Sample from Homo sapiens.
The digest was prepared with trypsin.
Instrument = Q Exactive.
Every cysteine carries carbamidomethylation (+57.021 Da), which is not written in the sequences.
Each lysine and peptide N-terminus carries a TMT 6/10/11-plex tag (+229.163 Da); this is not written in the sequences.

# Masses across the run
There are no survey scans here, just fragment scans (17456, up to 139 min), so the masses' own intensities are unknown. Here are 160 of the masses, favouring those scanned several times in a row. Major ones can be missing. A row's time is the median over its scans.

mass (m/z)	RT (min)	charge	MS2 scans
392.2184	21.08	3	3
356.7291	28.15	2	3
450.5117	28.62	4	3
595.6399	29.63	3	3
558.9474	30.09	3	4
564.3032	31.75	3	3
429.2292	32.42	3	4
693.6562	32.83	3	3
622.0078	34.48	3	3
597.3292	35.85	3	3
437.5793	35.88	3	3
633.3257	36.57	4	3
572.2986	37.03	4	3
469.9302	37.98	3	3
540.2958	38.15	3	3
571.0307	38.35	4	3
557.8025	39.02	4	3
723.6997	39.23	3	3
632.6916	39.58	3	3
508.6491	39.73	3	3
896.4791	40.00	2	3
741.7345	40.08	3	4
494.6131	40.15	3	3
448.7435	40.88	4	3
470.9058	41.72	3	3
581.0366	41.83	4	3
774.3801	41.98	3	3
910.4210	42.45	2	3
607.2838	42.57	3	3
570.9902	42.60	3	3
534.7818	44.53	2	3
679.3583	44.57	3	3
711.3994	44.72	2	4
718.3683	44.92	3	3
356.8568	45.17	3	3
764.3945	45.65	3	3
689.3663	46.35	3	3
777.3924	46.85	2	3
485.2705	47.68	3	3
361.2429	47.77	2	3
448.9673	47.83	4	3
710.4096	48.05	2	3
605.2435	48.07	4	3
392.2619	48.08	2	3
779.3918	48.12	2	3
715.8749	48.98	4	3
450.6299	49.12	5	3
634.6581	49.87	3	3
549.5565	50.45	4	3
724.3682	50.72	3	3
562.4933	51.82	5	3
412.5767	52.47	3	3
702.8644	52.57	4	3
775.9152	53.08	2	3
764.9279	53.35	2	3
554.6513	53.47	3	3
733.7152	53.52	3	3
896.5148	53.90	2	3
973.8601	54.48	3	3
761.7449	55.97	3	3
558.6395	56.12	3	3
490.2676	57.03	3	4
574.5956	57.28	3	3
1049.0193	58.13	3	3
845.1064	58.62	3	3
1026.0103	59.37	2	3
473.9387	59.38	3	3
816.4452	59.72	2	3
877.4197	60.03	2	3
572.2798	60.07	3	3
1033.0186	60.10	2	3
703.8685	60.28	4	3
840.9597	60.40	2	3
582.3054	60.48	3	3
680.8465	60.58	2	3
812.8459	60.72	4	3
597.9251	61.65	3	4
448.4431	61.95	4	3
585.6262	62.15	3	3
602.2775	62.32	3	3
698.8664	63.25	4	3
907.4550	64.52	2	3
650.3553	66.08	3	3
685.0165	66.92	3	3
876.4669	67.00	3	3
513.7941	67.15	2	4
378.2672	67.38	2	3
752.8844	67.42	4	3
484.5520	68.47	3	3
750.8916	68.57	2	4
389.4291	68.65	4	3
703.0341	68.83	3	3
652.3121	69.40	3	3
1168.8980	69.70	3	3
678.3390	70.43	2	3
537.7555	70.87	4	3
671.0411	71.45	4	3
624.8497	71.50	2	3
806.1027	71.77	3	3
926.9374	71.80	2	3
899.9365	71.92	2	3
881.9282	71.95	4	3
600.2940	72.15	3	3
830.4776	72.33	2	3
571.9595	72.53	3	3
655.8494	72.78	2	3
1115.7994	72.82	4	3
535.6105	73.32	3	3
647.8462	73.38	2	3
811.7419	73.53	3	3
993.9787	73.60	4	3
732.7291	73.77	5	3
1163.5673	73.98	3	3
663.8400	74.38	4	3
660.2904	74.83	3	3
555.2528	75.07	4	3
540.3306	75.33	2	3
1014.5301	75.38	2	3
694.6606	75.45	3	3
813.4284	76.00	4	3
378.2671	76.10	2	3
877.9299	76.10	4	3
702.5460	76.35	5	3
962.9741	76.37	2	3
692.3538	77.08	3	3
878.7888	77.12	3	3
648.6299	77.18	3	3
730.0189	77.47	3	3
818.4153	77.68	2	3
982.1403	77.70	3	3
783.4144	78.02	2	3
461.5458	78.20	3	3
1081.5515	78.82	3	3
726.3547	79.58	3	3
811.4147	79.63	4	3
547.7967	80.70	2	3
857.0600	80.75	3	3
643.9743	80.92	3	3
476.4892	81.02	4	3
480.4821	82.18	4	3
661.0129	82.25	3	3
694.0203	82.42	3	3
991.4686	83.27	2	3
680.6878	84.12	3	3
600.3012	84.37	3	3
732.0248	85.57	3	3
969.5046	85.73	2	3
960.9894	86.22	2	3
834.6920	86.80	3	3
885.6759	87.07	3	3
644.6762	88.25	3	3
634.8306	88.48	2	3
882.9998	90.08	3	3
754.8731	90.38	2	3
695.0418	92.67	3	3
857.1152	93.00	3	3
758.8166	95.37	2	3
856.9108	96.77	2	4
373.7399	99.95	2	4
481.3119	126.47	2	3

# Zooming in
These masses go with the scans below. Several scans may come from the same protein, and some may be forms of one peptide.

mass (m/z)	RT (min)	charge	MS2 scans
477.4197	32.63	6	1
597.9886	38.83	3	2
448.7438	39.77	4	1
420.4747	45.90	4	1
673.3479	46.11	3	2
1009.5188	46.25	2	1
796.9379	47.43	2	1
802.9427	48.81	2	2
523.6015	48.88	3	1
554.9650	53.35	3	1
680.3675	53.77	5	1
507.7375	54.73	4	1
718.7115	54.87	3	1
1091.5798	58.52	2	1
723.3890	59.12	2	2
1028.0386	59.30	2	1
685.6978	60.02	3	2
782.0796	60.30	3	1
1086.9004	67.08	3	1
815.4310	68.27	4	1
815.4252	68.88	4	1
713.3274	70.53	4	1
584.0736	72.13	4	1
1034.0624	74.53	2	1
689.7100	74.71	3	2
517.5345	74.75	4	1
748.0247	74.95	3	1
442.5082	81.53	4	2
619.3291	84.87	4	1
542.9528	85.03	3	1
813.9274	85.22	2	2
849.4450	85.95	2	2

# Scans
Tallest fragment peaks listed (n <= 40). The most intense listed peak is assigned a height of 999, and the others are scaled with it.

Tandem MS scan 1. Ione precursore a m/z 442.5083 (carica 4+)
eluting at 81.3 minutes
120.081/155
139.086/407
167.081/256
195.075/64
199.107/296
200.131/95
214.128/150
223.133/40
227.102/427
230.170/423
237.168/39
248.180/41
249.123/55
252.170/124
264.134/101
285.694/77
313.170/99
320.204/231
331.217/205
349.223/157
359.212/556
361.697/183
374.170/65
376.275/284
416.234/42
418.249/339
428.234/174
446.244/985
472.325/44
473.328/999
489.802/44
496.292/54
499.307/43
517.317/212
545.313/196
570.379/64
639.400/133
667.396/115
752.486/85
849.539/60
Suggested sequence: ESVPEFPLS[Dehydrated]PPK 90%
Protein: Stathmin (STMN1, P16949)
Labelled peaks:
| m/z | ion |
|---|---|
| 120.081 | Imm-F |
| 139.086 | S[Dehydrated]P-CO internal |
| 167.081 | S[Dehydrated]P internal |
| 199.107 | PE-CO internal |
| 227.102 | PE internal |
| 230.170 | whole tag |
| 237.168 | y2²⁺ |
| 264.134 | S[Dehydrated]PP internal |
| 285.694 | y3²⁺ |
| 320.204 | y4²⁺ |
| 331.217 | a1 |
| 359.212 | b1 |
| 374.170 | PEF internal |
| 376.275 | y1 |
| 418.249 | a2 |
| 428.234 | b2-H2O |
| 446.244 | b2 |
| 473.328 | y2 |
| 489.802 | y7-H2O²⁺ |
| 517.317 | a3 |
| 545.313 | b3 |
| 570.379 | y3 |
| 639.400 | y4 |
| 752.486 | y5 |
| 849.539 | y6 |

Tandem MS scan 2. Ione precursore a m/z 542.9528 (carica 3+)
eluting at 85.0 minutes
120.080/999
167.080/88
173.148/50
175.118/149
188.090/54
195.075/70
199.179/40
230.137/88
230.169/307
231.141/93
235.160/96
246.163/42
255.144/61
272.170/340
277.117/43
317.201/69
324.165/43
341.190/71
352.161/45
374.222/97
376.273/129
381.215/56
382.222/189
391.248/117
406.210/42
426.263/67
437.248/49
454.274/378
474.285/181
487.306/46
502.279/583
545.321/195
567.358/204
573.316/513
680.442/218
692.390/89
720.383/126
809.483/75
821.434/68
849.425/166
Suggested sequence: SGQAFELILS[Phospho]PR 99%
Protein: Stathmin (STMN1, P16949)
Labelled peaks:
| m/z | ion |
|---|---|
| 120.080 | Imm-F |
| 175.118 | y1 |
| 230.169 | whole tag |
| 255.144 | y2-NH3 |
| 272.170 | y2 |
| 277.117 | FE internal |
| 317.201 | b1 |
| 324.165 | y5-H2O²⁺ |
| 341.190 | y3-H3PO4 |
| 374.222 | b2 |
| 454.274 | y4-H3PO4 |
| 474.285 | a3 |
| 502.279 | b3 |
| 545.321 | a4 |
| 567.358 | y5-H3PO4 |
| 573.316 | b4 |
| 680.442 | y6-H3PO4 |
| 692.390 | a5 |
| 720.383 | b5 |
| 809.483 | y7-H3PO4 |
| 821.434 | a6 |
| 849.425 | b6 |

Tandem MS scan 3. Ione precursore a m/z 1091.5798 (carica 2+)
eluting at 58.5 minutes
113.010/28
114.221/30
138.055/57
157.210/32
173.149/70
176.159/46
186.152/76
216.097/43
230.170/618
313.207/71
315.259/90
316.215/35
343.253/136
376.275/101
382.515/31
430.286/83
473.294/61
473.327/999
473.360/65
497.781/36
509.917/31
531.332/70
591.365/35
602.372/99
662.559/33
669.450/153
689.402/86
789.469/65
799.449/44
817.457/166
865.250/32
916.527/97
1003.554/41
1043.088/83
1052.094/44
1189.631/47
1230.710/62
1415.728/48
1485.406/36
Suggested sequence: ISTASQVSQGTGS[Phospho]PVPK 85%; else ISTASQVSQGT[Phospho]GSPVPK 10%
The doubt is over which residue is modified.
Protein: YEATS domain-containing protein 2 (YEATS2, Q9ULM3)
Labelled peaks (top candidate):
| m/z | ion |
|---|---|
| 216.097 | SQ internal |
| 230.170 | whole tag |
| 315.259 | a1 |
| 343.253 | b1 |
| 376.275 | y1 |
| 430.286 | b2 |
| 473.327 | y2 |
| 531.332 | b3 |
| 602.372 | b4 |
| 669.450 | y4 |
| 689.402 | b5 |
| 789.469 | a6 |
| 799.449 | b6-H2O |
| 817.457 | b6 |
| 916.527 | b7 |
| 1003.554 | b8 |
| 1415.728 | b13-H3PO4 |

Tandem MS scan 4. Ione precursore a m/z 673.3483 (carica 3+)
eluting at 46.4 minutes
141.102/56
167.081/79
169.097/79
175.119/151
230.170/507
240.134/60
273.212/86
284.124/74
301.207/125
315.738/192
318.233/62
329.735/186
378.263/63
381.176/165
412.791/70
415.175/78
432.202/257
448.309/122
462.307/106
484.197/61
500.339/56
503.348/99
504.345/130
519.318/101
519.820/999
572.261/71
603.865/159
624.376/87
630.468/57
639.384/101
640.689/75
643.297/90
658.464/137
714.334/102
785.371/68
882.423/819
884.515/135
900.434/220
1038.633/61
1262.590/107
Suggested sequence: AKPPADPAAAAS[Phospho]PCR 99%
Protein: Egl nine homolog 1 (EGLN1, Q9GZT9)
Labelled peaks:
| m/z | ion |
|---|---|
| 141.102 | PA-CO internal |
| 169.097 | PA internal |
| 175.119 | y1 |
| 230.170 | whole tag |
| 240.134 | PAA internal |
| 273.212 | a1 |
| 284.124 | PAD internal |
| 301.207 | b1 |
| 329.735 | b2²⁺ |
| 378.263 | b3²⁺ |
| 381.176 | PPAD internal |
| 415.175 | y3-NH3 |
| 432.202 | y3 |
| 462.307 | b5²⁺ |
| 519.820 | b6²⁺ |
| 572.261 | y5-H3PO4 |
| 603.865 | b8²⁺ |
| 630.468 | a2 |
| 639.384 | b9²⁺ |
| 640.689 | prec-H3PO4³⁺ |
| 643.297 | y6-H3PO4 |
| 658.464 | b2 |
| 714.334 | y7-H3PO4 |
| 785.371 | y8-H3PO4 |
| 882.423 | y9-H3PO4 |
| 1038.633 | b6 |
| 1262.590 | y13-H3PO4 |

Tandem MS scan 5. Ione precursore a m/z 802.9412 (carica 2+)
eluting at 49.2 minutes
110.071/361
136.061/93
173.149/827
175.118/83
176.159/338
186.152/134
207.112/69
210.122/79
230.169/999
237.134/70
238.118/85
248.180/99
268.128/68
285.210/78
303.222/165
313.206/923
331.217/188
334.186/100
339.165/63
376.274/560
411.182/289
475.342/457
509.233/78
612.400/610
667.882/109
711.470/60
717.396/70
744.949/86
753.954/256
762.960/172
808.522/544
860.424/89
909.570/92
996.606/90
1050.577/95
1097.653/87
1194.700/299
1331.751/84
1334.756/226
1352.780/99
Suggested sequence: T[Phospho]PTSTPVHVK 99%
Protein: YEATS domain-containing protein 2 (YEATS2, Q9ULM3)
Labelled peaks:
| m/z | ion |
|---|---|
| 110.071 | Imm-H |
| 230.169 | whole tag |
| 334.186 | PVH internal |
| 376.274 | y1 |
| 411.182 | b1 |
| 475.342 | y2 |
| 612.400 | y3 |
| 711.470 | y4 |
| 753.954 | prec-H3PO4²⁺ |
| 808.522 | y5 |
| 909.570 | y6 |
| 996.606 | y7 |
| 1097.653 | y8 |
| 1194.700 | y9 |

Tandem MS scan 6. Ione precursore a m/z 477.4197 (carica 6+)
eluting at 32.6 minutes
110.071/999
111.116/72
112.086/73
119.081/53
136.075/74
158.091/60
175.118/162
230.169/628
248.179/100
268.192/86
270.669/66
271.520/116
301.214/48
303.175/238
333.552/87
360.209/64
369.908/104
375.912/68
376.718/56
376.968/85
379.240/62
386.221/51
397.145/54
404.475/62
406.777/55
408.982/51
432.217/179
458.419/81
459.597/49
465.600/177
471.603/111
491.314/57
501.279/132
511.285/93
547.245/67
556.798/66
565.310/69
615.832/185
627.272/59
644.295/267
Suggested sequence: KRS[Phospho]VSHGSNHTQKPDEQR at M+1 45%; else KRSVSHGS[Phospho]N[Deamidated]HTQKPDEQR 20%; else KRSVS[Phospho]HGSNHTQKPDEQR at M+1 15%; else KRSVSHGS[Phospho]NHTQKPDEQR at M+1 15%
Protein: Protein PRRC2C (PRRC2C, Q9Y520)
Labelled peaks (top candidate):
| m/z | ion |
|---|---|
| 110.071 | Imm-H |
| 112.086 | Imm-R-NH3 |
| 158.091 | y1-NH3 |
| 175.118 | y1 |
| 230.169 | whole tag |
| 303.175 | y2 |
| 406.777 | b3-H3PO4²⁺ |
| 432.217 | y3 |
| 501.279 | y6²⁺ |
| 547.245 | y4 |
| 556.798 | y7-NH3²⁺ |
| 565.310 | y7²⁺ |
| 615.832 | y8²⁺ |
| 627.272 | y5-NH3 |
| 644.295 | y5 |

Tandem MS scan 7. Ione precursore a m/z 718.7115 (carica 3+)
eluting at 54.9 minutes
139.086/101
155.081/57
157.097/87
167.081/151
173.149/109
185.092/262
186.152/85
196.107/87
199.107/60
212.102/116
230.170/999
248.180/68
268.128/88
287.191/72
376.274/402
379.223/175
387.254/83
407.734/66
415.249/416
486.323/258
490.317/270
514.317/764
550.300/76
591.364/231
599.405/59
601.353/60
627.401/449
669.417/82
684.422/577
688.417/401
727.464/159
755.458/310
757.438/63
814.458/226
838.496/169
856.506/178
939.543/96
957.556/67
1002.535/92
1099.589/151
Suggested sequence: GQVIGATTPSTGS[Phospho]PTNK 99%
Protein: YEATS domain-containing protein 2 (YEATS2, Q9ULM3)
Labelled peaks:
| m/z | ion |
|---|---|
| 157.097 | PS-CO internal |
| 167.081 | PS-H2O internal |
| 185.092 | PS internal |
| 199.107 | TP internal |
| 230.170 | whole tag |
| 287.191 | b1 |
| 376.274 | y1 |
| 379.223 | y5-H3PO4²⁺ |
| 387.254 | a2 |
| 407.734 | y6-H3PO4²⁺ |
| 415.249 | b2 |
| 486.323 | a3 |
| 490.317 | y2 |
| 514.317 | b3 |
| 550.300 | y9-H3PO4²⁺ |
| 591.364 | y3 |
| 599.405 | a4 |
| 627.401 | b4 |
| 684.422 | b5 |
| 688.417 | y4 |
| 727.464 | a6 |
| 755.458 | b6 |
| 757.438 | y5-H3PO4 |
| 814.458 | y6-H3PO4 |
| 838.496 | b7-H2O |
| 856.506 | b7 |
| 939.543 | b8-H2O |
| 957.556 | b8 |
| 1002.535 | y8-H3PO4 |
| 1099.589 | y9-H3PO4 |

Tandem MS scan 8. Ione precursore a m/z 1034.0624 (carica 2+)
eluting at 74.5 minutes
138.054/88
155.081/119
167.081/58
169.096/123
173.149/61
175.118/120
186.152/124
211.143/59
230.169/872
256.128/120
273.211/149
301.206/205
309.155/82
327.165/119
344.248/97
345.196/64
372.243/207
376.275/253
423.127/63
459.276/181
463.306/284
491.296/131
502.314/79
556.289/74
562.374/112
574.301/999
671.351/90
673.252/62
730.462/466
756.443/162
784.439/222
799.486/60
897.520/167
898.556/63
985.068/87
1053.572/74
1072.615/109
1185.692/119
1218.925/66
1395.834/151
Suggested sequence: AASDPLLSSVS[Phospho]PAVSK 98%
Protein: Transcription factor E3 (TFE3, P19532)
Labelled peaks:
| m/z | ion |
|---|---|
| 169.096 | PA internal |
| 211.143 | PL internal |
| 230.169 | whole tag |
| 273.211 | a1 |
| 301.206 | b1 |
| 344.248 | a2 |
| 372.243 | b2 |
| 376.275 | y1 |
| 459.276 | b3 |
| 463.306 | y2 |
| 556.289 | b4-H2O |
| 562.374 | y3 |
| 574.301 | b4 |
| 671.351 | b5 |
| 730.462 | y5 |
| 756.443 | a6 |
| 784.439 | b6 |
| 799.486 | y6-H3PO4 |
| 897.520 | b7 |
| 898.556 | y7-H3PO4 |
| 985.068 | prec-H3PO4²⁺ |
| 1053.572 | b9-H2O |
| 1072.615 | y9-H3PO4 |
| 1185.692 | y10-H3PO4 |
| 1395.834 | y12-H3PO4 |

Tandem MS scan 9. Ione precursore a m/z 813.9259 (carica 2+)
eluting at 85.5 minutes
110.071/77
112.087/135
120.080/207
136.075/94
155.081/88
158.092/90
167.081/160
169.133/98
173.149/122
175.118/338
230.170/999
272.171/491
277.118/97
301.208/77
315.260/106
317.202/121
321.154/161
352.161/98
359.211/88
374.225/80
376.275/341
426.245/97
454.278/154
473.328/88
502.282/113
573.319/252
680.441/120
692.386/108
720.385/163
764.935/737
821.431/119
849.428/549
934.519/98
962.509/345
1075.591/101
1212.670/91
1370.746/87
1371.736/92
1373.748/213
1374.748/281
The same neutral mass as scan 2, at another charge and at about the same time. Recurring here: scan 2's b1, b2, b3, b4, b5, b6, y1 and y2.
Suggested sequence: SGQAFELILS[Phospho]PR 99%
Protein: Stathmin (STMN1, P16949)
Labelled peaks:
| m/z | ion |
|---|---|
| 112.087 | Imm-R-NH3 |
| 120.080 | Imm-F |
| 158.092 | y1-NH3 |
| 175.118 | y1 |
| 230.170 | whole tag |
| 272.171 | y2 |
| 277.118 | FE internal |
| 317.202 | b1 |
| 374.225 | b2 |
| 454.278 | y4-H3PO4 |
| 502.282 | b3 |
| 573.319 | b4 |
| 680.441 | y6-H3PO4 |
| 692.386 | a5 |
| 720.385 | b5 |
| 764.935 | prec-H3PO4²⁺ |
| 821.431 | a6 |
| 849.428 | b6 |
| 934.519 | a7 |
| 962.509 | b7 |
| 1075.591 | b8 |
| 1212.670 | y11-H3PO4 |

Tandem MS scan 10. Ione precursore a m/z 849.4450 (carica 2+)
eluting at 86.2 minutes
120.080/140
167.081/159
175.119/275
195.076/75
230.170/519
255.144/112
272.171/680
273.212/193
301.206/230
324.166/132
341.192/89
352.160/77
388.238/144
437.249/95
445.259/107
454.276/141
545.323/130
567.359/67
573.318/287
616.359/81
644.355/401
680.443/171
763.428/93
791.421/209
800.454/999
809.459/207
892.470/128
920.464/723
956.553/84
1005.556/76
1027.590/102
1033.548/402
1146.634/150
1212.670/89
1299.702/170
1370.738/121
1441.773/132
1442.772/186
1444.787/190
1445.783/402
Relative to scan 9, this peptide measures about 71.04 Da heavier. Shared peaks include scan 9's y1 and y2. Shifted by that mass: scan 9's b1 to 388.238 (b2 here), b2 to 445.259 (b3 here), b3 to 573.318 (b4 here), b4 to 644.355 (b5 here), b5 to 791.421 (b6 here).
Suggested sequence: ASGQAFELILS[Phospho]PR 99%
Protein: Stathmin (STMN1, P16949)
Labelled peaks:
| m/z | ion |
|---|---|
| 120.080 | Imm-F |
| 175.119 | y1 |
| 230.170 | whole tag |
| 255.144 | y2-NH3 |
| 272.171 | y2 |
| 273.212 | a1 |
| 301.206 | b1 |
| 341.192 | y3-H3PO4 |
| 388.238 | b2 |
| 445.259 | b3 |
| 454.276 | y4-H3PO4 |
| 545.323 | a4 |
| 567.359 | y5-H3PO4 |
| 573.318 | b4 |
| 616.359 | a5 |
| 644.355 | b5 |
| 680.443 | y6-H3PO4 |
| 763.428 | a6 |
| 791.421 | b6 |
| 800.454 | prec-H3PO4²⁺ |
| 892.470 | a7 |
| 920.464 | b7 |
| 956.553 | y8-H3PO4 |
| 1005.556 | a8 |
| 1027.590 | y9-H3PO4 |
| 1033.548 | b8 |
| 1146.634 | b9 |
| 1212.670 | y11-H3PO4 |
| 1299.702 | y12-H3PO4 |

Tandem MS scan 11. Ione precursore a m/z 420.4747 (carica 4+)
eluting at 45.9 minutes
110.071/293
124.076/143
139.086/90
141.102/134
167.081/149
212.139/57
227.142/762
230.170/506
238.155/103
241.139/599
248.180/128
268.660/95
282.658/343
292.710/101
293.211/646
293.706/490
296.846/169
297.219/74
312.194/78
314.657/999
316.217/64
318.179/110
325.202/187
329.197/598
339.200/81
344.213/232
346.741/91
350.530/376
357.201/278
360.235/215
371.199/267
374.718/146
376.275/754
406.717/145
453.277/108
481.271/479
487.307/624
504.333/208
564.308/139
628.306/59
Suggested sequence: GGHM[Oxidation]IAVS[Phospho]PQK 99%
Protein: YEATS domain-containing protein 2 (YEATS2, Q9ULM3)
Labelled peaks:
| m/z | ion |
|---|---|
| 110.071 | Imm-H |
| 230.170 | whole tag |
| 241.139 | b3²⁺ |
| 314.657 | b4²⁺ |
| 316.217 | a2 |
| 344.213 | b2 |
| 371.199 | b5²⁺ |
| 376.275 | y1 |
| 406.717 | b6²⁺ |
| 453.277 | a3 |
| 481.271 | b3 |
| 487.307 | y2-NH3 |
| 504.333 | y2 |
| 564.308 | b4-CH4SO |
| 628.306 | b4 |

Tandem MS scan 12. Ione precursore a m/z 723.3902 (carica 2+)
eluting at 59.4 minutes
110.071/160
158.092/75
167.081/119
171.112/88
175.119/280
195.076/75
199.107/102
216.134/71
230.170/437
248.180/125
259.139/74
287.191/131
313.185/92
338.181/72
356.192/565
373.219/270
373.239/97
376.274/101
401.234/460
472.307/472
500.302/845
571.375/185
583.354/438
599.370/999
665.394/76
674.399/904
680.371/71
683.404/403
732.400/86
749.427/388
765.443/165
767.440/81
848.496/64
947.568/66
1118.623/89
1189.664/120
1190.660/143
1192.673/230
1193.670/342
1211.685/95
Suggested sequence: GNVVPS[Phospho]PLPTR 99%
Protein: Calcium-regulated heat-stable protein 1 (CARHSP1, Q9Y2V2)
Labelled peaks:
| m/z | ion |
|---|---|
| 158.092 | y1-NH3 |
| 171.112 | PT-CO internal |
| 175.119 | y1 |
| 199.107 | PT internal |
| 230.170 | whole tag |
| 259.139 | y2-NH3 |
| 287.191 | b1 |
| 313.185 | NVV internal |
| 356.192 | y3-NH3 |
| 373.219 | y3 |
| 373.239 | a2 |
| 401.234 | b2 |
| 472.307 | a3 |
| 500.302 | b3 |
| 571.375 | a4 |
| 583.354 | y5 |
| 599.370 | b4 |
| 674.399 | prec-H3PO4²⁺ |
| 749.427 | y7-H3PO4 |
| 765.443 | b6-H3PO4 |
| 848.496 | y8-H3PO4 |
| 947.568 | y9-H3PO4 |

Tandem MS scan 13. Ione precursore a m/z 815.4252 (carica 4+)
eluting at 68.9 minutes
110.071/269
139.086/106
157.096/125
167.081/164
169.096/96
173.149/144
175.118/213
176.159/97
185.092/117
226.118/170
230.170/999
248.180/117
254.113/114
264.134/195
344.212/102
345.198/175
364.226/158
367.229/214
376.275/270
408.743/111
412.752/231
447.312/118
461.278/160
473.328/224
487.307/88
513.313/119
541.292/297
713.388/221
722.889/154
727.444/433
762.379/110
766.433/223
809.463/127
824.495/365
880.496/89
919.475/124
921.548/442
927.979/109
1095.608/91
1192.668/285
Suggested sequence: NQS[Phospho]PTEAEKPASSSLPSSPPPQLLTR at M+1 90%
Protein: Nuclear pore complex protein Nup88 (NUP88, Q99567)
Labelled peaks:
| m/z | ion |
|---|---|
| 157.096 | PS-CO internal |
| 167.081 | PS-H2O internal |
| 169.096 | PA internal |
| 175.118 | y1 |
| 185.092 | PS internal |
| 226.118 | PQ internal |
| 230.170 | whole tag |
| 344.212 | b1 |
| 364.226 | y6²⁺ |
| 412.752 | y7²⁺ |
| 461.278 | y8²⁺ |
| 487.307 | EK internal |
| 541.292 | b3-H3PO4 |
| 713.388 | b9-H3PO4²⁺ |
| 727.444 | y6 |
| 762.379 | b9²⁺ |
| 824.495 | y7 |
| 921.548 | y8 |
| 927.979 | b14-H3PO4²⁺ |
| 1095.608 | y10 |
| 1192.668 | y11 |

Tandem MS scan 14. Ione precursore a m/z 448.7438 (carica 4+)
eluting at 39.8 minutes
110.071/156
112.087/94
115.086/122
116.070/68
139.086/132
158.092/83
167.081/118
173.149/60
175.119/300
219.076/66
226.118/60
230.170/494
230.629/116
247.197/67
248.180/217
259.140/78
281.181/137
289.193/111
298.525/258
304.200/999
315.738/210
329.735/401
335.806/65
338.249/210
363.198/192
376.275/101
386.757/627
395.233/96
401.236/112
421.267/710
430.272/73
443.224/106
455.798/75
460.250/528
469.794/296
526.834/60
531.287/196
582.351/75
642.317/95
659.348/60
Suggested sequence: AKNS[Phospho]PPQAPSTR 99%
Protein: Serine/threonine-protein kinase 11-interacting protein (STK11IP, Q8N1F8)
Labelled peaks:
| m/z | ion |
|---|---|
| 112.087 | Imm-R-NH3 |
| 158.092 | y1-NH3 |
| 175.119 | y1 |
| 226.118 | PQ internal |
| 230.170 | whole tag |
| 230.629 | y4²⁺ |
| 259.140 | y2-NH3 |
| 329.735 | b2²⁺ |
| 363.198 | y3 |
| 386.757 | b3²⁺ |
| 421.267 | b4-H3PO4²⁺ |
| 443.224 | y4-NH3 |
| 460.250 | y4 |
| 469.794 | b5-H3PO4²⁺ |
| 531.287 | y5 |
| 582.351 | b7-H3PO4²⁺ |
| 642.317 | y6-NH3 |
| 659.348 | y6 |

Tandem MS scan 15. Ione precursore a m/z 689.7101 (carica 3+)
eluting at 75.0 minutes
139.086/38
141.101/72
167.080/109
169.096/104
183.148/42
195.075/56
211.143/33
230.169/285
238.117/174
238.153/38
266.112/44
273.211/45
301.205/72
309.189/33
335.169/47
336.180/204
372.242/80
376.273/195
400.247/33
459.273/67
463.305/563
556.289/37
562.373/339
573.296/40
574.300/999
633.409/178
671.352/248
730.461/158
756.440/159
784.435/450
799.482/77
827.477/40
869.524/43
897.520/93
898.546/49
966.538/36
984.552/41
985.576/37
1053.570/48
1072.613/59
Same neutral mass as scan 8, in a different charge state and at about the same time. Shared peaks include that scan's b4, b5, b6, b7, y1, y2, y3 and y5.
Suggested sequence: AASDPLLSSVS[Phospho]PAVSK 99%
Protein: Transcription factor E3 (TFE3, P19532)
Labelled peaks:
| m/z | ion |
|---|---|
| 141.101 | PA-CO internal |
| 169.096 | PA internal |
| 183.148 | PL-CO internal |
| 211.143 | PL internal |
| 230.169 | whole tag |
| 273.211 | a1 |
| 301.205 | b1 |
| 372.242 | b2 |
| 376.273 | y1 |
| 400.247 | y6-H3PO4²⁺ |
| 459.273 | b3 |
| 463.305 | y2 |
| 556.289 | b4-H2O |
| 562.373 | y3 |
| 574.300 | b4 |
| 633.409 | y4 |
| 671.352 | b5 |
| 730.461 | y5 |
| 756.440 | a6 |
| 784.435 | b6 |
| 799.482 | y6-H3PO4 |
| 869.524 | a7 |
| 897.520 | b7 |
| 898.546 | y7-H3PO4 |
| 966.538 | b8-H2O |
| 984.552 | b8 |
| 985.576 | y8-H3PO4 |
| 1053.570 | b9-H2O |
| 1072.613 | y9-H3PO4 |

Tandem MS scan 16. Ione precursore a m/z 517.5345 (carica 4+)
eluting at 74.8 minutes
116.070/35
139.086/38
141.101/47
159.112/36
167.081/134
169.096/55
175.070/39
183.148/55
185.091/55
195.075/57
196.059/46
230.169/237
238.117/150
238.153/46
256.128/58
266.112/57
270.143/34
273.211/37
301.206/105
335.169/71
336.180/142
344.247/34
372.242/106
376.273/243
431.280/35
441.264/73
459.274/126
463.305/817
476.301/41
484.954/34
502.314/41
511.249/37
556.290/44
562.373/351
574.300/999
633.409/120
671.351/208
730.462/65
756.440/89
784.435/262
Same neutral mass as scan 15, in a different charge state and at about the same time. Shared peaks include that scan's b4, b5, b6, y1, y2, y3, y4 and y5.
Suggested sequence: AASDPLLSSVS[Phospho]PAVSK 65%; else AASDPLLSS[Phospho]VSPAVSK 15%; else AASDPLLS[Phospho]SVSPAVSK 15%
The doubt is over which residue is modified.
Protein: Transcription factor E3 (TFE3, P19532)
Labelled peaks (top candidate):
| m/z | ion |
|---|---|
| 141.101 | PA-CO internal |
| 169.096 | PA internal |
| 175.070 | SS internal |
| 230.169 | whole tag |
| 273.211 | a1 |
| 301.206 | b1 |
| 344.247 | a2 |
| 372.242 | b2 |
| 376.273 | y1 |
| 431.280 | a3 |
| 441.264 | b3-H2O |
| 459.274 | b3 |
| 463.305 | y2 |
| 556.290 | b4-H2O |
| 562.373 | y3 |
| 574.300 | b4 |
| 633.409 | y4 |
| 671.351 | b5 |
| 730.462 | y5 |
| 756.440 | a6 |
| 784.435 | b6 |

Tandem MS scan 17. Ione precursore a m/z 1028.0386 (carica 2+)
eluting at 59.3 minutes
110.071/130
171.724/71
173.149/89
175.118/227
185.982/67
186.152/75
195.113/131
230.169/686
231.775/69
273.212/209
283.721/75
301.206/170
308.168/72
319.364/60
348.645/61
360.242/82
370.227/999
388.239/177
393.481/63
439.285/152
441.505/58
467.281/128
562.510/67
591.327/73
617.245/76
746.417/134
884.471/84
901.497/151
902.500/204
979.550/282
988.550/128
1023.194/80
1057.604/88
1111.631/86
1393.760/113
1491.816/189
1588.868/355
Suggested sequence: AS[Phospho]PPPQGPLPGPPGALHR 90%
Protein: OTU domain-containing protein 5 (OTUD5, Q96G74)
Labelled peaks:
| m/z | ion |
|---|---|
| 110.071 | Imm-H |
| 175.118 | y1 |
| 230.169 | whole tag |
| 273.212 | a1 |
| 301.206 | b1 |
| 370.227 | b2-H3PO4 |
| 467.281 | b3-H3PO4 |
| 884.471 | y9-NH3 |
| 901.497 | y9 |
| 1111.631 | y11 |
| 1393.760 | y14 |

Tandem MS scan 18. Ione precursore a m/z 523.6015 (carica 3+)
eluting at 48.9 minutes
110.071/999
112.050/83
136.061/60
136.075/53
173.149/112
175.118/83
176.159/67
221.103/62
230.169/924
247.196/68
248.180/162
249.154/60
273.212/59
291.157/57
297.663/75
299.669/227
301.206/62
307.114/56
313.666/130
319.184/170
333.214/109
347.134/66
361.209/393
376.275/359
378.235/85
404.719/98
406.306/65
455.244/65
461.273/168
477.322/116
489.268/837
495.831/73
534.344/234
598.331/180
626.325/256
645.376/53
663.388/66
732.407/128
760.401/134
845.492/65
Suggested sequence: MQHLS[Phospho]EGTK 99%
Protein: Isoform 2 of Acyl-CoA-binding domain-containing protein 5 (ACBD5, Q5T8D3-2) (or a close relative)
Labelled peaks:
| m/z | ion |
|---|---|
| 110.071 | Imm-H |
| 230.169 | whole tag |
| 313.666 | b3²⁺ |
| 333.214 | a1 |
| 361.209 | b1 |
| 376.275 | y1 |
| 404.719 | b5-H3PO4²⁺ |
| 461.273 | a2 |
| 477.322 | y2 |
| 489.268 | b2 |
| 534.344 | y3 |
| 598.331 | a3 |
| 626.325 | b3 |
| 645.376 | y4-H2O |
| 663.388 | y4 |
| 732.407 | y5-H3PO4 |
| 845.492 | y6-H3PO4 |

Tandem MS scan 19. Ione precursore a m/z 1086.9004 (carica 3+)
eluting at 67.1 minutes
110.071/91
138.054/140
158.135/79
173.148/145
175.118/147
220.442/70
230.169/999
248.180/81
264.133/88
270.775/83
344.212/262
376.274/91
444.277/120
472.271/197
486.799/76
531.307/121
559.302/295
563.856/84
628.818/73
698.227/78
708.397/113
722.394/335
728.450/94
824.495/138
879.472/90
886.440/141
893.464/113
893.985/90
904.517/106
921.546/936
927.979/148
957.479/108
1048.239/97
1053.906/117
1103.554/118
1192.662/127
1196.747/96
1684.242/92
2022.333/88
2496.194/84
Suggested sequence: NQSPTEAEKPASSS[Phospho]LPSSPPPQLLTR at M+1 65%; else NQSPTEAEKPASS[Phospho]SLPSSPPPQLLTR at M+1 10%; else NQSPTEAEKPAS[Phospho]SSLPSSPPPQLLTR at M+1 10%
The doubt is over which residue is modified.
Protein: Nuclear pore complex protein Nup88 (NUP88, Q99567)
Labelled peaks (top candidate):
| m/z | ion |
|---|---|
| 175.118 | y1 |
| 230.169 | whole tag |
| 344.212 | b1 |
| 444.277 | a2 |
| 472.271 | b2 |
| 531.307 | a3 |
| 559.302 | b3 |
| 722.394 | b9²⁺ |
| 824.495 | y7 |
| 886.440 | b6 |
| 893.464 | b13²⁺ |
| 904.517 | y8-NH3 |
| 921.546 | y8 |
| 927.979 | b14-H3PO4²⁺ |
| 957.479 | b7 |
| 1053.906 | prec-H3PO4³⁺ |
| 1192.662 | y11 |

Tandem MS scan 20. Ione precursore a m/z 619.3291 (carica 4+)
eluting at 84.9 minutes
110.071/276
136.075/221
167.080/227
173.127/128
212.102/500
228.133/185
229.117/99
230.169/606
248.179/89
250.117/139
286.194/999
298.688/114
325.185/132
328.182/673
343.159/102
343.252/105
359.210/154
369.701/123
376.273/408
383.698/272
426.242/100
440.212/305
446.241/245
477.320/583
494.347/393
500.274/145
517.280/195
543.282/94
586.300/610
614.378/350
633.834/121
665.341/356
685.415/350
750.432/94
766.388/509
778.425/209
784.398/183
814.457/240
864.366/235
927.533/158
Suggested sequence: ESAS[Phospho]PTIPNLDLLEAHTK 98%
Protein: Lysine-specific demethylase PHF2 (PHF2, O75151)
Labelled peaks:
| m/z | ion |
|---|---|
| 110.071 | Imm-H |
| 230.169 | whole tag |
| 298.688 | y3-H2O²⁺ |
| 325.185 | IPN internal |
| 343.159 | NLD internal |
| 359.210 | b1 |
| 376.273 | y1 |
| 440.212 | PNLD internal |
| 446.241 | b2 |
| 477.320 | y2 |
| 517.280 | b3 |
| 586.300 | b4-H3PO4 |
| 614.378 | y3 |
| 685.415 | y4 |
| 784.398 | b6-H3PO4 |
| 814.457 | y5 |
| 864.366 | b6-H2O |
| 927.533 | y6 |

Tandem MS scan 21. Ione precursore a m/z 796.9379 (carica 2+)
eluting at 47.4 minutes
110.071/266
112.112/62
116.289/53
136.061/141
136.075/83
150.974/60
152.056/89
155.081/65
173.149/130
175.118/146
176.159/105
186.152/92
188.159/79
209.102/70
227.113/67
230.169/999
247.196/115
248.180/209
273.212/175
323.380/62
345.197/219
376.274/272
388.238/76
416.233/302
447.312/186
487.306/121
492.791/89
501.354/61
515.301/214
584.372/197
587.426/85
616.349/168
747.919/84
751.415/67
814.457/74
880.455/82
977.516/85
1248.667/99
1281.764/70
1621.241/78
Suggested sequence: DAVTYTEHAK 99%
Protein: Histone H4 (H4C1, P62805)
Labelled peaks:
| m/z | ion |
|---|---|
| 110.071 | Imm-H |
| 136.075 | Imm-Y |
| 209.102 | HA internal |
| 230.169 | whole tag |
| 345.197 | b1 |
| 376.274 | y1 |
| 388.238 | a2 |
| 416.233 | b2 |
| 447.312 | y2 |
| 487.306 | a3 |
| 515.301 | b3 |
| 584.372 | y3 |
| 616.349 | b4 |
| 814.457 | y5 |
| 880.455 | b6 |
| 977.516 | y6 |
| 1248.667 | y9 |

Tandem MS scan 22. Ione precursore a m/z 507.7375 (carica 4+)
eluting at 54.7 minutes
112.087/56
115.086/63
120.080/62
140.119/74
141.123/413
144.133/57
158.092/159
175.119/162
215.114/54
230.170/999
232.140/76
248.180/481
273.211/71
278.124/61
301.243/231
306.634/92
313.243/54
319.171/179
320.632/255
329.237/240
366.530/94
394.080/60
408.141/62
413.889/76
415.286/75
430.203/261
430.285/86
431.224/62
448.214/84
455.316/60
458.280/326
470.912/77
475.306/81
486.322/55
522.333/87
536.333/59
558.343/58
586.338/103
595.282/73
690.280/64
Suggested sequence: no confident match

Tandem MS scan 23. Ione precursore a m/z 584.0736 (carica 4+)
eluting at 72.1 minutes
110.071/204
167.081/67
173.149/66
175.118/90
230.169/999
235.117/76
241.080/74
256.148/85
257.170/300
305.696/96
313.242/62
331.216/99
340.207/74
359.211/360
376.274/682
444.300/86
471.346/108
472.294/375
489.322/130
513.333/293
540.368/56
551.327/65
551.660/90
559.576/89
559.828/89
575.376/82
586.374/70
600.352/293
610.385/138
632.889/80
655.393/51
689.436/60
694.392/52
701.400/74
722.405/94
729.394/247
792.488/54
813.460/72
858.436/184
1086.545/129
Suggested sequence: EIQEELDKLS[Phospho]PHK 99%
Protein: Protein moonraker (KIAA0753, Q2KHM9)
Labelled peaks:
| m/z | ion |
|---|---|
| 110.071 | Imm-H |
| 230.169 | whole tag |
| 235.117 | PH internal |
| 257.170 | y2²⁺ |
| 305.696 | y3²⁺ |
| 331.216 | a1 |
| 340.207 | y4-H3PO4²⁺ |
| 359.211 | b1 |
| 376.274 | y1 |
| 444.300 | a2 |
| 471.346 | KL internal |
| 472.294 | b2 |
| 513.333 | y2 |
| 559.576 | prec-H3PO4⁴⁺ |
| 559.828 | prec-H3PO4⁴⁺+i |
| 575.376 | y6-H3PO4²⁺ |
| 586.374 | LDK internal |
| 600.352 | b3 |
| 610.385 | y3 |
| 632.889 | y7-H3PO4²⁺ |
| 689.436 | y8-H3PO4²⁺ |
| 701.400 | a4 |
| 722.405 | b8²⁺ |
| 729.394 | b4 |
| 792.488 | y5-H3PO4 |
| 813.460 | b10-H3PO4²⁺ |
| 858.436 | b5 |
| 1086.545 | b7 |

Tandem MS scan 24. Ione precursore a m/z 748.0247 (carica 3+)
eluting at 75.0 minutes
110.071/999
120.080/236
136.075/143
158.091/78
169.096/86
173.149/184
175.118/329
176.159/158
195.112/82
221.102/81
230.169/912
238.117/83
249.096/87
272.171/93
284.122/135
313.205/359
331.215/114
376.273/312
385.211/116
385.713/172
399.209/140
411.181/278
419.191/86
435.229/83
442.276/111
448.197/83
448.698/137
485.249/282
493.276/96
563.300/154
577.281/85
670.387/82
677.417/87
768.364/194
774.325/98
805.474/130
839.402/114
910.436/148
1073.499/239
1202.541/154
Suggested sequence: T[Phospho]PPGLQHEYAAPADYFR 99%
Protein: Nucleoporin p58/p45 (NUP58, Q9BVL2)
Labelled peaks:
| m/z | ion |
|---|---|
| 110.071 | Imm-H |
| 120.080 | Imm-F |
| 136.075 | Imm-Y |
| 158.091 | y1-NH3 |
| 169.096 | AP internal |
| 175.118 | y1 |
| 195.112 | PP internal |
| 230.169 | whole tag |
| 284.122 | PAD internal |
| 411.181 | b1 |
| 485.249 | y3 |
| 493.276 | PPGLQ internal |
| 677.417 | b5-H3PO4 |
| 768.364 | y6 |
| 805.474 | b6-H3PO4 |
| 839.402 | y7 |
| 910.436 | y8 |
| 1073.499 | y9 |
| 1202.541 | y10 |

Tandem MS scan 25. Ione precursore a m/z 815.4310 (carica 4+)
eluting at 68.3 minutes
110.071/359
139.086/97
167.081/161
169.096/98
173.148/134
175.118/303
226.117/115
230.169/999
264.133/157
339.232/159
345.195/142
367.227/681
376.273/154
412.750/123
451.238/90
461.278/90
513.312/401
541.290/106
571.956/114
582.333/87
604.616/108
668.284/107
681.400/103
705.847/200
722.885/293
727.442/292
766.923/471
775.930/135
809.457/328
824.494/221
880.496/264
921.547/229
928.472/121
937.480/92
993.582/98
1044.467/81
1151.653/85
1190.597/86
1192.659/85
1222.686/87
Suggested sequence: NQS[Phospho]PTEAEKPASSSLPSSPPPQLLTR at M+1 50%
Protein: Nuclear pore complex protein Nup88 (NUP88, Q99567), if the peptide is right
Labelled peaks:
| m/z | ion |
|---|---|
| 175.118 | y1 |
| 230.169 | whole tag |
| 412.750 | y7²⁺ |
| 461.278 | y8²⁺ |
| 541.290 | b3-H3PO4 |
| 727.442 | y6 |
| 824.494 | y7 |
| 921.547 | y8 |
| 1192.659 | y11 |

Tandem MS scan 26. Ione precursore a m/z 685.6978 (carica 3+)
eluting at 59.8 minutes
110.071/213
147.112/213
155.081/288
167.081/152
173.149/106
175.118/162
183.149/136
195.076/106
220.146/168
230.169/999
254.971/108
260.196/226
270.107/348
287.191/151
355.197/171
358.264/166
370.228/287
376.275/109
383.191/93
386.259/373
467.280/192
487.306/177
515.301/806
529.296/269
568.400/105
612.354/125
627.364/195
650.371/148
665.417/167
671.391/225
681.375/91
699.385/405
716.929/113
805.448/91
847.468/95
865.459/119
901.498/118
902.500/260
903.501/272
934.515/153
Suggested sequence: AS[Phospho]PPPQGPLPGPPGALHR 90%
Protein: OTU domain-containing protein 5 (OTUD5, Q96G74)
Labelled peaks:
| m/z | ion |
|---|---|
| 110.071 | Imm-H |
| 175.118 | y1 |
| 230.169 | whole tag |
| 370.228 | b2-H3PO4 |
| 467.280 | b3-H3PO4 |
| 650.371 | y6 |
| 901.498 | y9 |

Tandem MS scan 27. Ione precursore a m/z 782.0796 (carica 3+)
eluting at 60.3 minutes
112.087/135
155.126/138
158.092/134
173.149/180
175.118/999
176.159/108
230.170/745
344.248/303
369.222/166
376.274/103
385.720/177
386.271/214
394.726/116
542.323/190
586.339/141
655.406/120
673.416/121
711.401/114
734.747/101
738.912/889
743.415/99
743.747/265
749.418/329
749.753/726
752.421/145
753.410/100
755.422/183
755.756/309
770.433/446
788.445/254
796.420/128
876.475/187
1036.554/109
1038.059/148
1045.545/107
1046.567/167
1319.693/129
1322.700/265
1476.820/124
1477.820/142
Suggested sequence: RSS[Phospho]LN[Deamidated]GKGESSLTALER 85%
Protein: Cell division cycle-associated protein 2 (CDCA2, Q69YH5)
Labelled peaks:
| m/z | ion |
|---|---|
| 112.087 | Imm-R-NH3 |
| 158.092 | y1-NH3 |
| 175.118 | y1 |
| 230.170 | whole tag |
| 385.720 | b5-H3PO4²⁺ |
| 386.271 | b1 |
| 542.323 | b3-H3PO4 |
| 655.406 | b4-H3PO4 |
| 738.912 | y12²⁺ |
| 749.418 | prec-H3PO4³⁺ |
| 749.753 | prec-H3PO4³⁺+i |
| 770.433 | b5-H3PO4 |
| 796.420 | y13²⁺ |
| 876.475 | y8 |
| 1476.820 | y12 |
| 1477.820 | y12+i |

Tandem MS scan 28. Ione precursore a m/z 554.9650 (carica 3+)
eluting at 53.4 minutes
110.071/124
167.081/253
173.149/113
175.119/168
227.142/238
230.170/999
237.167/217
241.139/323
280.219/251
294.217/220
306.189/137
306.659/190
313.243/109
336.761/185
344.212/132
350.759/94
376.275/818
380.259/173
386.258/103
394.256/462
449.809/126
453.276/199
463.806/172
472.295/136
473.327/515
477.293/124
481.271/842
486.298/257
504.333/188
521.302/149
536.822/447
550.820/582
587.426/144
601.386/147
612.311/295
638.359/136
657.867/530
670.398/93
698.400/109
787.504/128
Against scan 11, this peptide measures about 16.00 Da lighter. Recurring here: that scan's b2, b3, b3²⁺, y1 and y2. Shifted by that mass, divided by the ion's charge: scan 11's b4 to 612.311, b4²⁺ to 306.659.
Suggested sequence: GGHMIAVS[Phospho]PQK 99%
Protein: YEATS domain-containing protein 2 (YEATS2, Q9ULM3)
Labelled peaks:
| m/z | ion |
|---|---|
| 110.071 | Imm-H |
| 230.170 | whole tag |
| 241.139 | b3²⁺ |
| 306.659 | b4²⁺ |
| 344.212 | b2 |
| 376.275 | y1 |
| 453.276 | a3 |
| 481.271 | b3 |
| 504.333 | y2 |
| 601.386 | y3 |
| 612.311 | b4 |

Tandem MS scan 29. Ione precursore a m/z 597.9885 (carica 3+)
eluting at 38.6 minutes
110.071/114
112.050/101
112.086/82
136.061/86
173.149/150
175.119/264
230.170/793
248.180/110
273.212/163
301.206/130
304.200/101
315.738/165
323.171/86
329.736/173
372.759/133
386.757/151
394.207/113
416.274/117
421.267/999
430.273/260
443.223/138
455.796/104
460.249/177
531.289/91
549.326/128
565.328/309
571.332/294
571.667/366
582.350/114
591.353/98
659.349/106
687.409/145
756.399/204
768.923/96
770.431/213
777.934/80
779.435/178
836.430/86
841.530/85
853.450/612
Same neutral mass as scan 14, at another charge. Shared peaks include that scan's b2²⁺, b3²⁺, y1, y4, y5 and y6.
Suggested sequence: AKNS[Phospho]PPQAPSTR 99%
Protein: Serine/threonine-protein kinase 11-interacting protein (STK11IP, Q8N1F8)
Labelled peaks:
| m/z | ion |
|---|---|
| 112.086 | Imm-R-NH3 |
| 175.119 | y1 |
| 230.170 | whole tag |
| 273.212 | a1 |
| 301.206 | b1 |
| 323.171 | PPQ internal |
| 329.736 | b2²⁺ |
| 386.757 | b3²⁺ |
| 394.207 | PPQA internal |
| 421.267 | b4-H3PO4²⁺ |
| 443.223 | y4-NH3 |
| 460.249 | y4 |
| 531.289 | y5 |
| 565.328 | prec-H3PO4³⁺ |
| 582.350 | b7-H3PO4²⁺ |
| 659.349 | y6 |
| 756.399 | y7 |
| 836.430 | y8-NH3 |
| 841.530 | b4-H3PO4 |
| 853.450 | y8 |

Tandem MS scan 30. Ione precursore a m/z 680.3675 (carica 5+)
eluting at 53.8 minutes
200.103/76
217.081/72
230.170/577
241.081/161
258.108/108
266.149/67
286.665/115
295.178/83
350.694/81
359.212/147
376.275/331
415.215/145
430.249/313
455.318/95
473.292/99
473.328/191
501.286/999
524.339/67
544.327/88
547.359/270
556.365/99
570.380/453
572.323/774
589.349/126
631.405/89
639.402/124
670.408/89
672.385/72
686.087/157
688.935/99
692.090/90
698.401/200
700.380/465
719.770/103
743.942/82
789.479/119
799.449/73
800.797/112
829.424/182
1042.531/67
Suggested sequence: EAAAQEAGADTPGKGEPPAPKS[Phospho]PPK 90%; else EAAAQEAGADT[Phospho]PGKGEPPAPKSPPK 5%
The doubt is over which residue is modified.
Protein: Formin-like protein 1 (FMNL1, O95466)
Labelled peaks (top candidate):
| m/z | ion |
|---|---|
| 200.103 | AQ internal |
| 217.081 | DT internal |
| 230.170 | whole tag |
| 258.108 | QE internal |
| 266.149 | PPA internal |
| 359.212 | b1 |
| 376.275 | y1 |
| 430.249 | b2 |
| 455.318 | y2-H2O |
| 473.292 | a3 |
| 473.328 | y2 |
| 501.286 | b3 |
| 544.327 | a4 |
| 547.359 | y6-H3PO4²⁺ |
| 570.380 | y3 |
| 572.323 | b4 |
| 631.405 | y8-H3PO4²⁺ |
| 639.402 | y4-H3PO4 |
| 672.385 | a5 |
| 698.401 | PGKGE internal |
| 700.380 | b5 |
| 829.424 | b6 |

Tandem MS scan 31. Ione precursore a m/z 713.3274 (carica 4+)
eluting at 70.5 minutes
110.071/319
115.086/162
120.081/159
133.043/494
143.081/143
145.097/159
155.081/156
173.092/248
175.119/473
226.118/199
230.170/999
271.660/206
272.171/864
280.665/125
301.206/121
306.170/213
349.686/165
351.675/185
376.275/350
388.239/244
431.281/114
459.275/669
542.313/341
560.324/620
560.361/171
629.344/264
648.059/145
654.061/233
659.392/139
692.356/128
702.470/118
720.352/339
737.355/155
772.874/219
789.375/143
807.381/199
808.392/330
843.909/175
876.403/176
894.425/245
Suggested sequence: ASATCSSATAAASSGLEEWTSRS[Phospho]PR 75%; else ASATCSSATAAASSGLEEWTS[Phospho]RSPR 5%; else ASATCSSATAAAS[Phospho]SGLEEWTSRSPR 5%; else ASATCSSATAAASS[Phospho]GLEEWTSRSPR 5%
The doubt is over which residue is modified.
Protein: OTU domain-containing protein 5 (OTUD5, Q96G74)
Labelled peaks (top candidate):
| m/z | ion |
|---|---|
| 115.086 | AA-CO internal |
| 133.043 | Imm-C(cam) |
| 143.081 | AA internal |
| 145.097 | AT-CO internal |
| 155.081 | AT-H2O internal |
| 173.092 | AT internal |
| 175.119 | y1 |
| 230.170 | whole tag |
| 272.171 | y2 |
| 301.206 | b1 |
| 388.239 | b2 |
| 431.281 | a3 |
| 459.275 | b3 |
| 542.313 | b4-H2O |
| 560.324 | b4 |
| 692.356 | a5 |
| 720.352 | b5 |
| 737.355 | y13-H3PO4²⁺ |
| 772.874 | y14-H3PO4²⁺ |
| 789.375 | b6-H2O |
| 807.381 | b6 |
| 808.392 | y15-H3PO4²⁺ |
| 843.909 | y16-H3PO4²⁺ |
| 876.403 | b7-H2O |
| 894.425 | b7 |

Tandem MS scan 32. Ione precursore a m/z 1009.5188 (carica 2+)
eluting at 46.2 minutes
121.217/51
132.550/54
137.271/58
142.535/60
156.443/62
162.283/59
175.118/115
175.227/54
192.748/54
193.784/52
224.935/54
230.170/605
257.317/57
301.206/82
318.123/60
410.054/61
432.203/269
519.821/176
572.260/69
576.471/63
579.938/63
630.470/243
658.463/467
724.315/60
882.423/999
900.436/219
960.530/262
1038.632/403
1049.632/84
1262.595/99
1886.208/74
The same neutral mass as scan 4, at another charge and at about the same time. The peaks in common include scan 4's b1, b2, b6, y1 and y3.
Suggested sequence: AKPPADPAAAAS[Phospho]PCR 90%
Protein: Egl nine homolog 1 (EGLN1, Q9GZT9)
Labelled peaks:
| m/z | ion |
|---|---|
| 175.118 | y1 |
| 230.170 | whole tag |
| 301.206 | b1 |
| 318.123 | y2-NH3 |
| 432.203 | y3 |
| 572.260 | y5-H3PO4 |
| 630.470 | a2 |
| 658.463 | b2 |
| 882.423 | y9-H3PO4 |
| 960.530 | prec-H3PO4²⁺ |
| 1038.632 | b6 |
| 1262.595 | y13-H3PO4 |

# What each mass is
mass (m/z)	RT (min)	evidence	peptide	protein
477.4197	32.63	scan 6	KRS[Phospho]VSHGSNHTQKPDEQR at M+1 (modification uncertain)	PRRC2C
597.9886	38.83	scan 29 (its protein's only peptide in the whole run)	AKNS[Phospho]PPQAPSTR	STK11IP (rests on one peptide)
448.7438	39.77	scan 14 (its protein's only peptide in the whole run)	AKNS[Phospho]PPQAPSTR	STK11IP (rests on one peptide)
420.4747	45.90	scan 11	GGHM[Oxidation]IAVS[Phospho]PQK	YEATS2
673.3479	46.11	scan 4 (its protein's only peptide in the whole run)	AKPPADPAAAAS[Phospho]PCR	EGLN1 (rests on one peptide)
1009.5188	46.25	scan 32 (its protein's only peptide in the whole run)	AKPPADPAAAAS[Phospho]PCR	EGLN1 (rests on one peptide)
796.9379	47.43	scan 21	DAVTYTEHAK	H4C1
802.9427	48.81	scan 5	T[Phospho]PTSTPVHVK	YEATS2
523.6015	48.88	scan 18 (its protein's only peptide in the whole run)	MQHLS[Phospho]EGTK	ACBD5 (or a close relative) (rests on one peptide)
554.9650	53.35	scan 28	GGHMIAVS[Phospho]PQK	YEATS2
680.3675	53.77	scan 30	EAAAQEAGADTPGKGEPPAPKS[Phospho]PPK (site uncertain)	FMNL1
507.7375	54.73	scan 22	unlabelled	-
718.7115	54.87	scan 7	GQVIGATTPSTGS[Phospho]PTNK	YEATS2
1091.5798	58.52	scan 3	ISTASQVSQGTGS[Phospho]PVPK (site uncertain)	YEATS2
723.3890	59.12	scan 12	GNVVPS[Phospho]PLPTR	CARHSP1
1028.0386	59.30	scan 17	AS[Phospho]PPPQGPLPGPPGALHR	OTUD5
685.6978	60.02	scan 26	AS[Phospho]PPPQGPLPGPPGALHR	OTUD5
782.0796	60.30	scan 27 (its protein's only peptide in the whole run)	RSS[Phospho]LN[Deamidated]GKGESSLTALER	CDCA2 (rests on one peptide)
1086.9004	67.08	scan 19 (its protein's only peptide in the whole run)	NQSPTEAEKPASSS[Phospho]LPSSPPPQLLTR at M+1 (site uncertain)	NUP88 (rests on one peptide)
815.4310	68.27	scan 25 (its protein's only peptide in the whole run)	NQS[Phospho]PTEAEKPASSSLPSSPPPQLLTR at M+1 (uncertain)	NUP88, if the peptide is right (rests on one peptide)
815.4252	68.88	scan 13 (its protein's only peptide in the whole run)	NQS[Phospho]PTEAEKPASSSLPSSPPPQLLTR at M+1	NUP88 (rests on one peptide)
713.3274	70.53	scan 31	ASATCSSATAAASSGLEEWTSRS[Phospho]PR (site uncertain)	OTUD5
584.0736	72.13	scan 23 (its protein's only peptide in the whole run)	EIQEELDKLS[Phospho]PHK	KIAA0753 (rests on one peptide)
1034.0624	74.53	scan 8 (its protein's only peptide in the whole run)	AASDPLLSSVS[Phospho]PAVSK	TFE3 (rests on one peptide)
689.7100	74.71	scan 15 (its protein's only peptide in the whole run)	AASDPLLSSVS[Phospho]PAVSK	TFE3 (rests on one peptide)
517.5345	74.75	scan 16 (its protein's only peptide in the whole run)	AASDPLLSSVS[Phospho]PAVSK (site uncertain)	TFE3 (rests on one peptide)
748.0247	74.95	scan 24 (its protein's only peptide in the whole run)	T[Phospho]PPGLQHEYAAPADYFR	NUP58 (rests on one peptide)
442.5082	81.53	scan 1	ESVPEFPLS[Dehydrated]PPK	STMN1
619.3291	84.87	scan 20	ESAS[Phospho]PTIPNLDLLEAHTK	PHF2
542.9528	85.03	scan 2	SGQAFELILS[Phospho]PR	STMN1
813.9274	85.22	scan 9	SGQAFELILS[Phospho]PR	STMN1
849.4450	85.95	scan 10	ASGQAFELILS[Phospho]PR	STMN1

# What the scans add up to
- Scans 1, 2, 9 and 10: 3 peptides of Stathmin (STMN1, P16949). These scans cover residues 15-27 and 30-41 of its 149 residues.
- Scans 3, 5, 7, 11 and 28: 4 peptides of YEATS domain-containing protein 2 (YEATS2, Q9ULM3). These scans cover residues 478-487, 507-540 and 620-630 of its 1422 residues.
- Scans 17, 26 and 31: 2 peptides of OTU domain-containing protein 5 (OTUD5, Q96G74). These scans cover residues 63-80 and 430-454 of its 571 residues.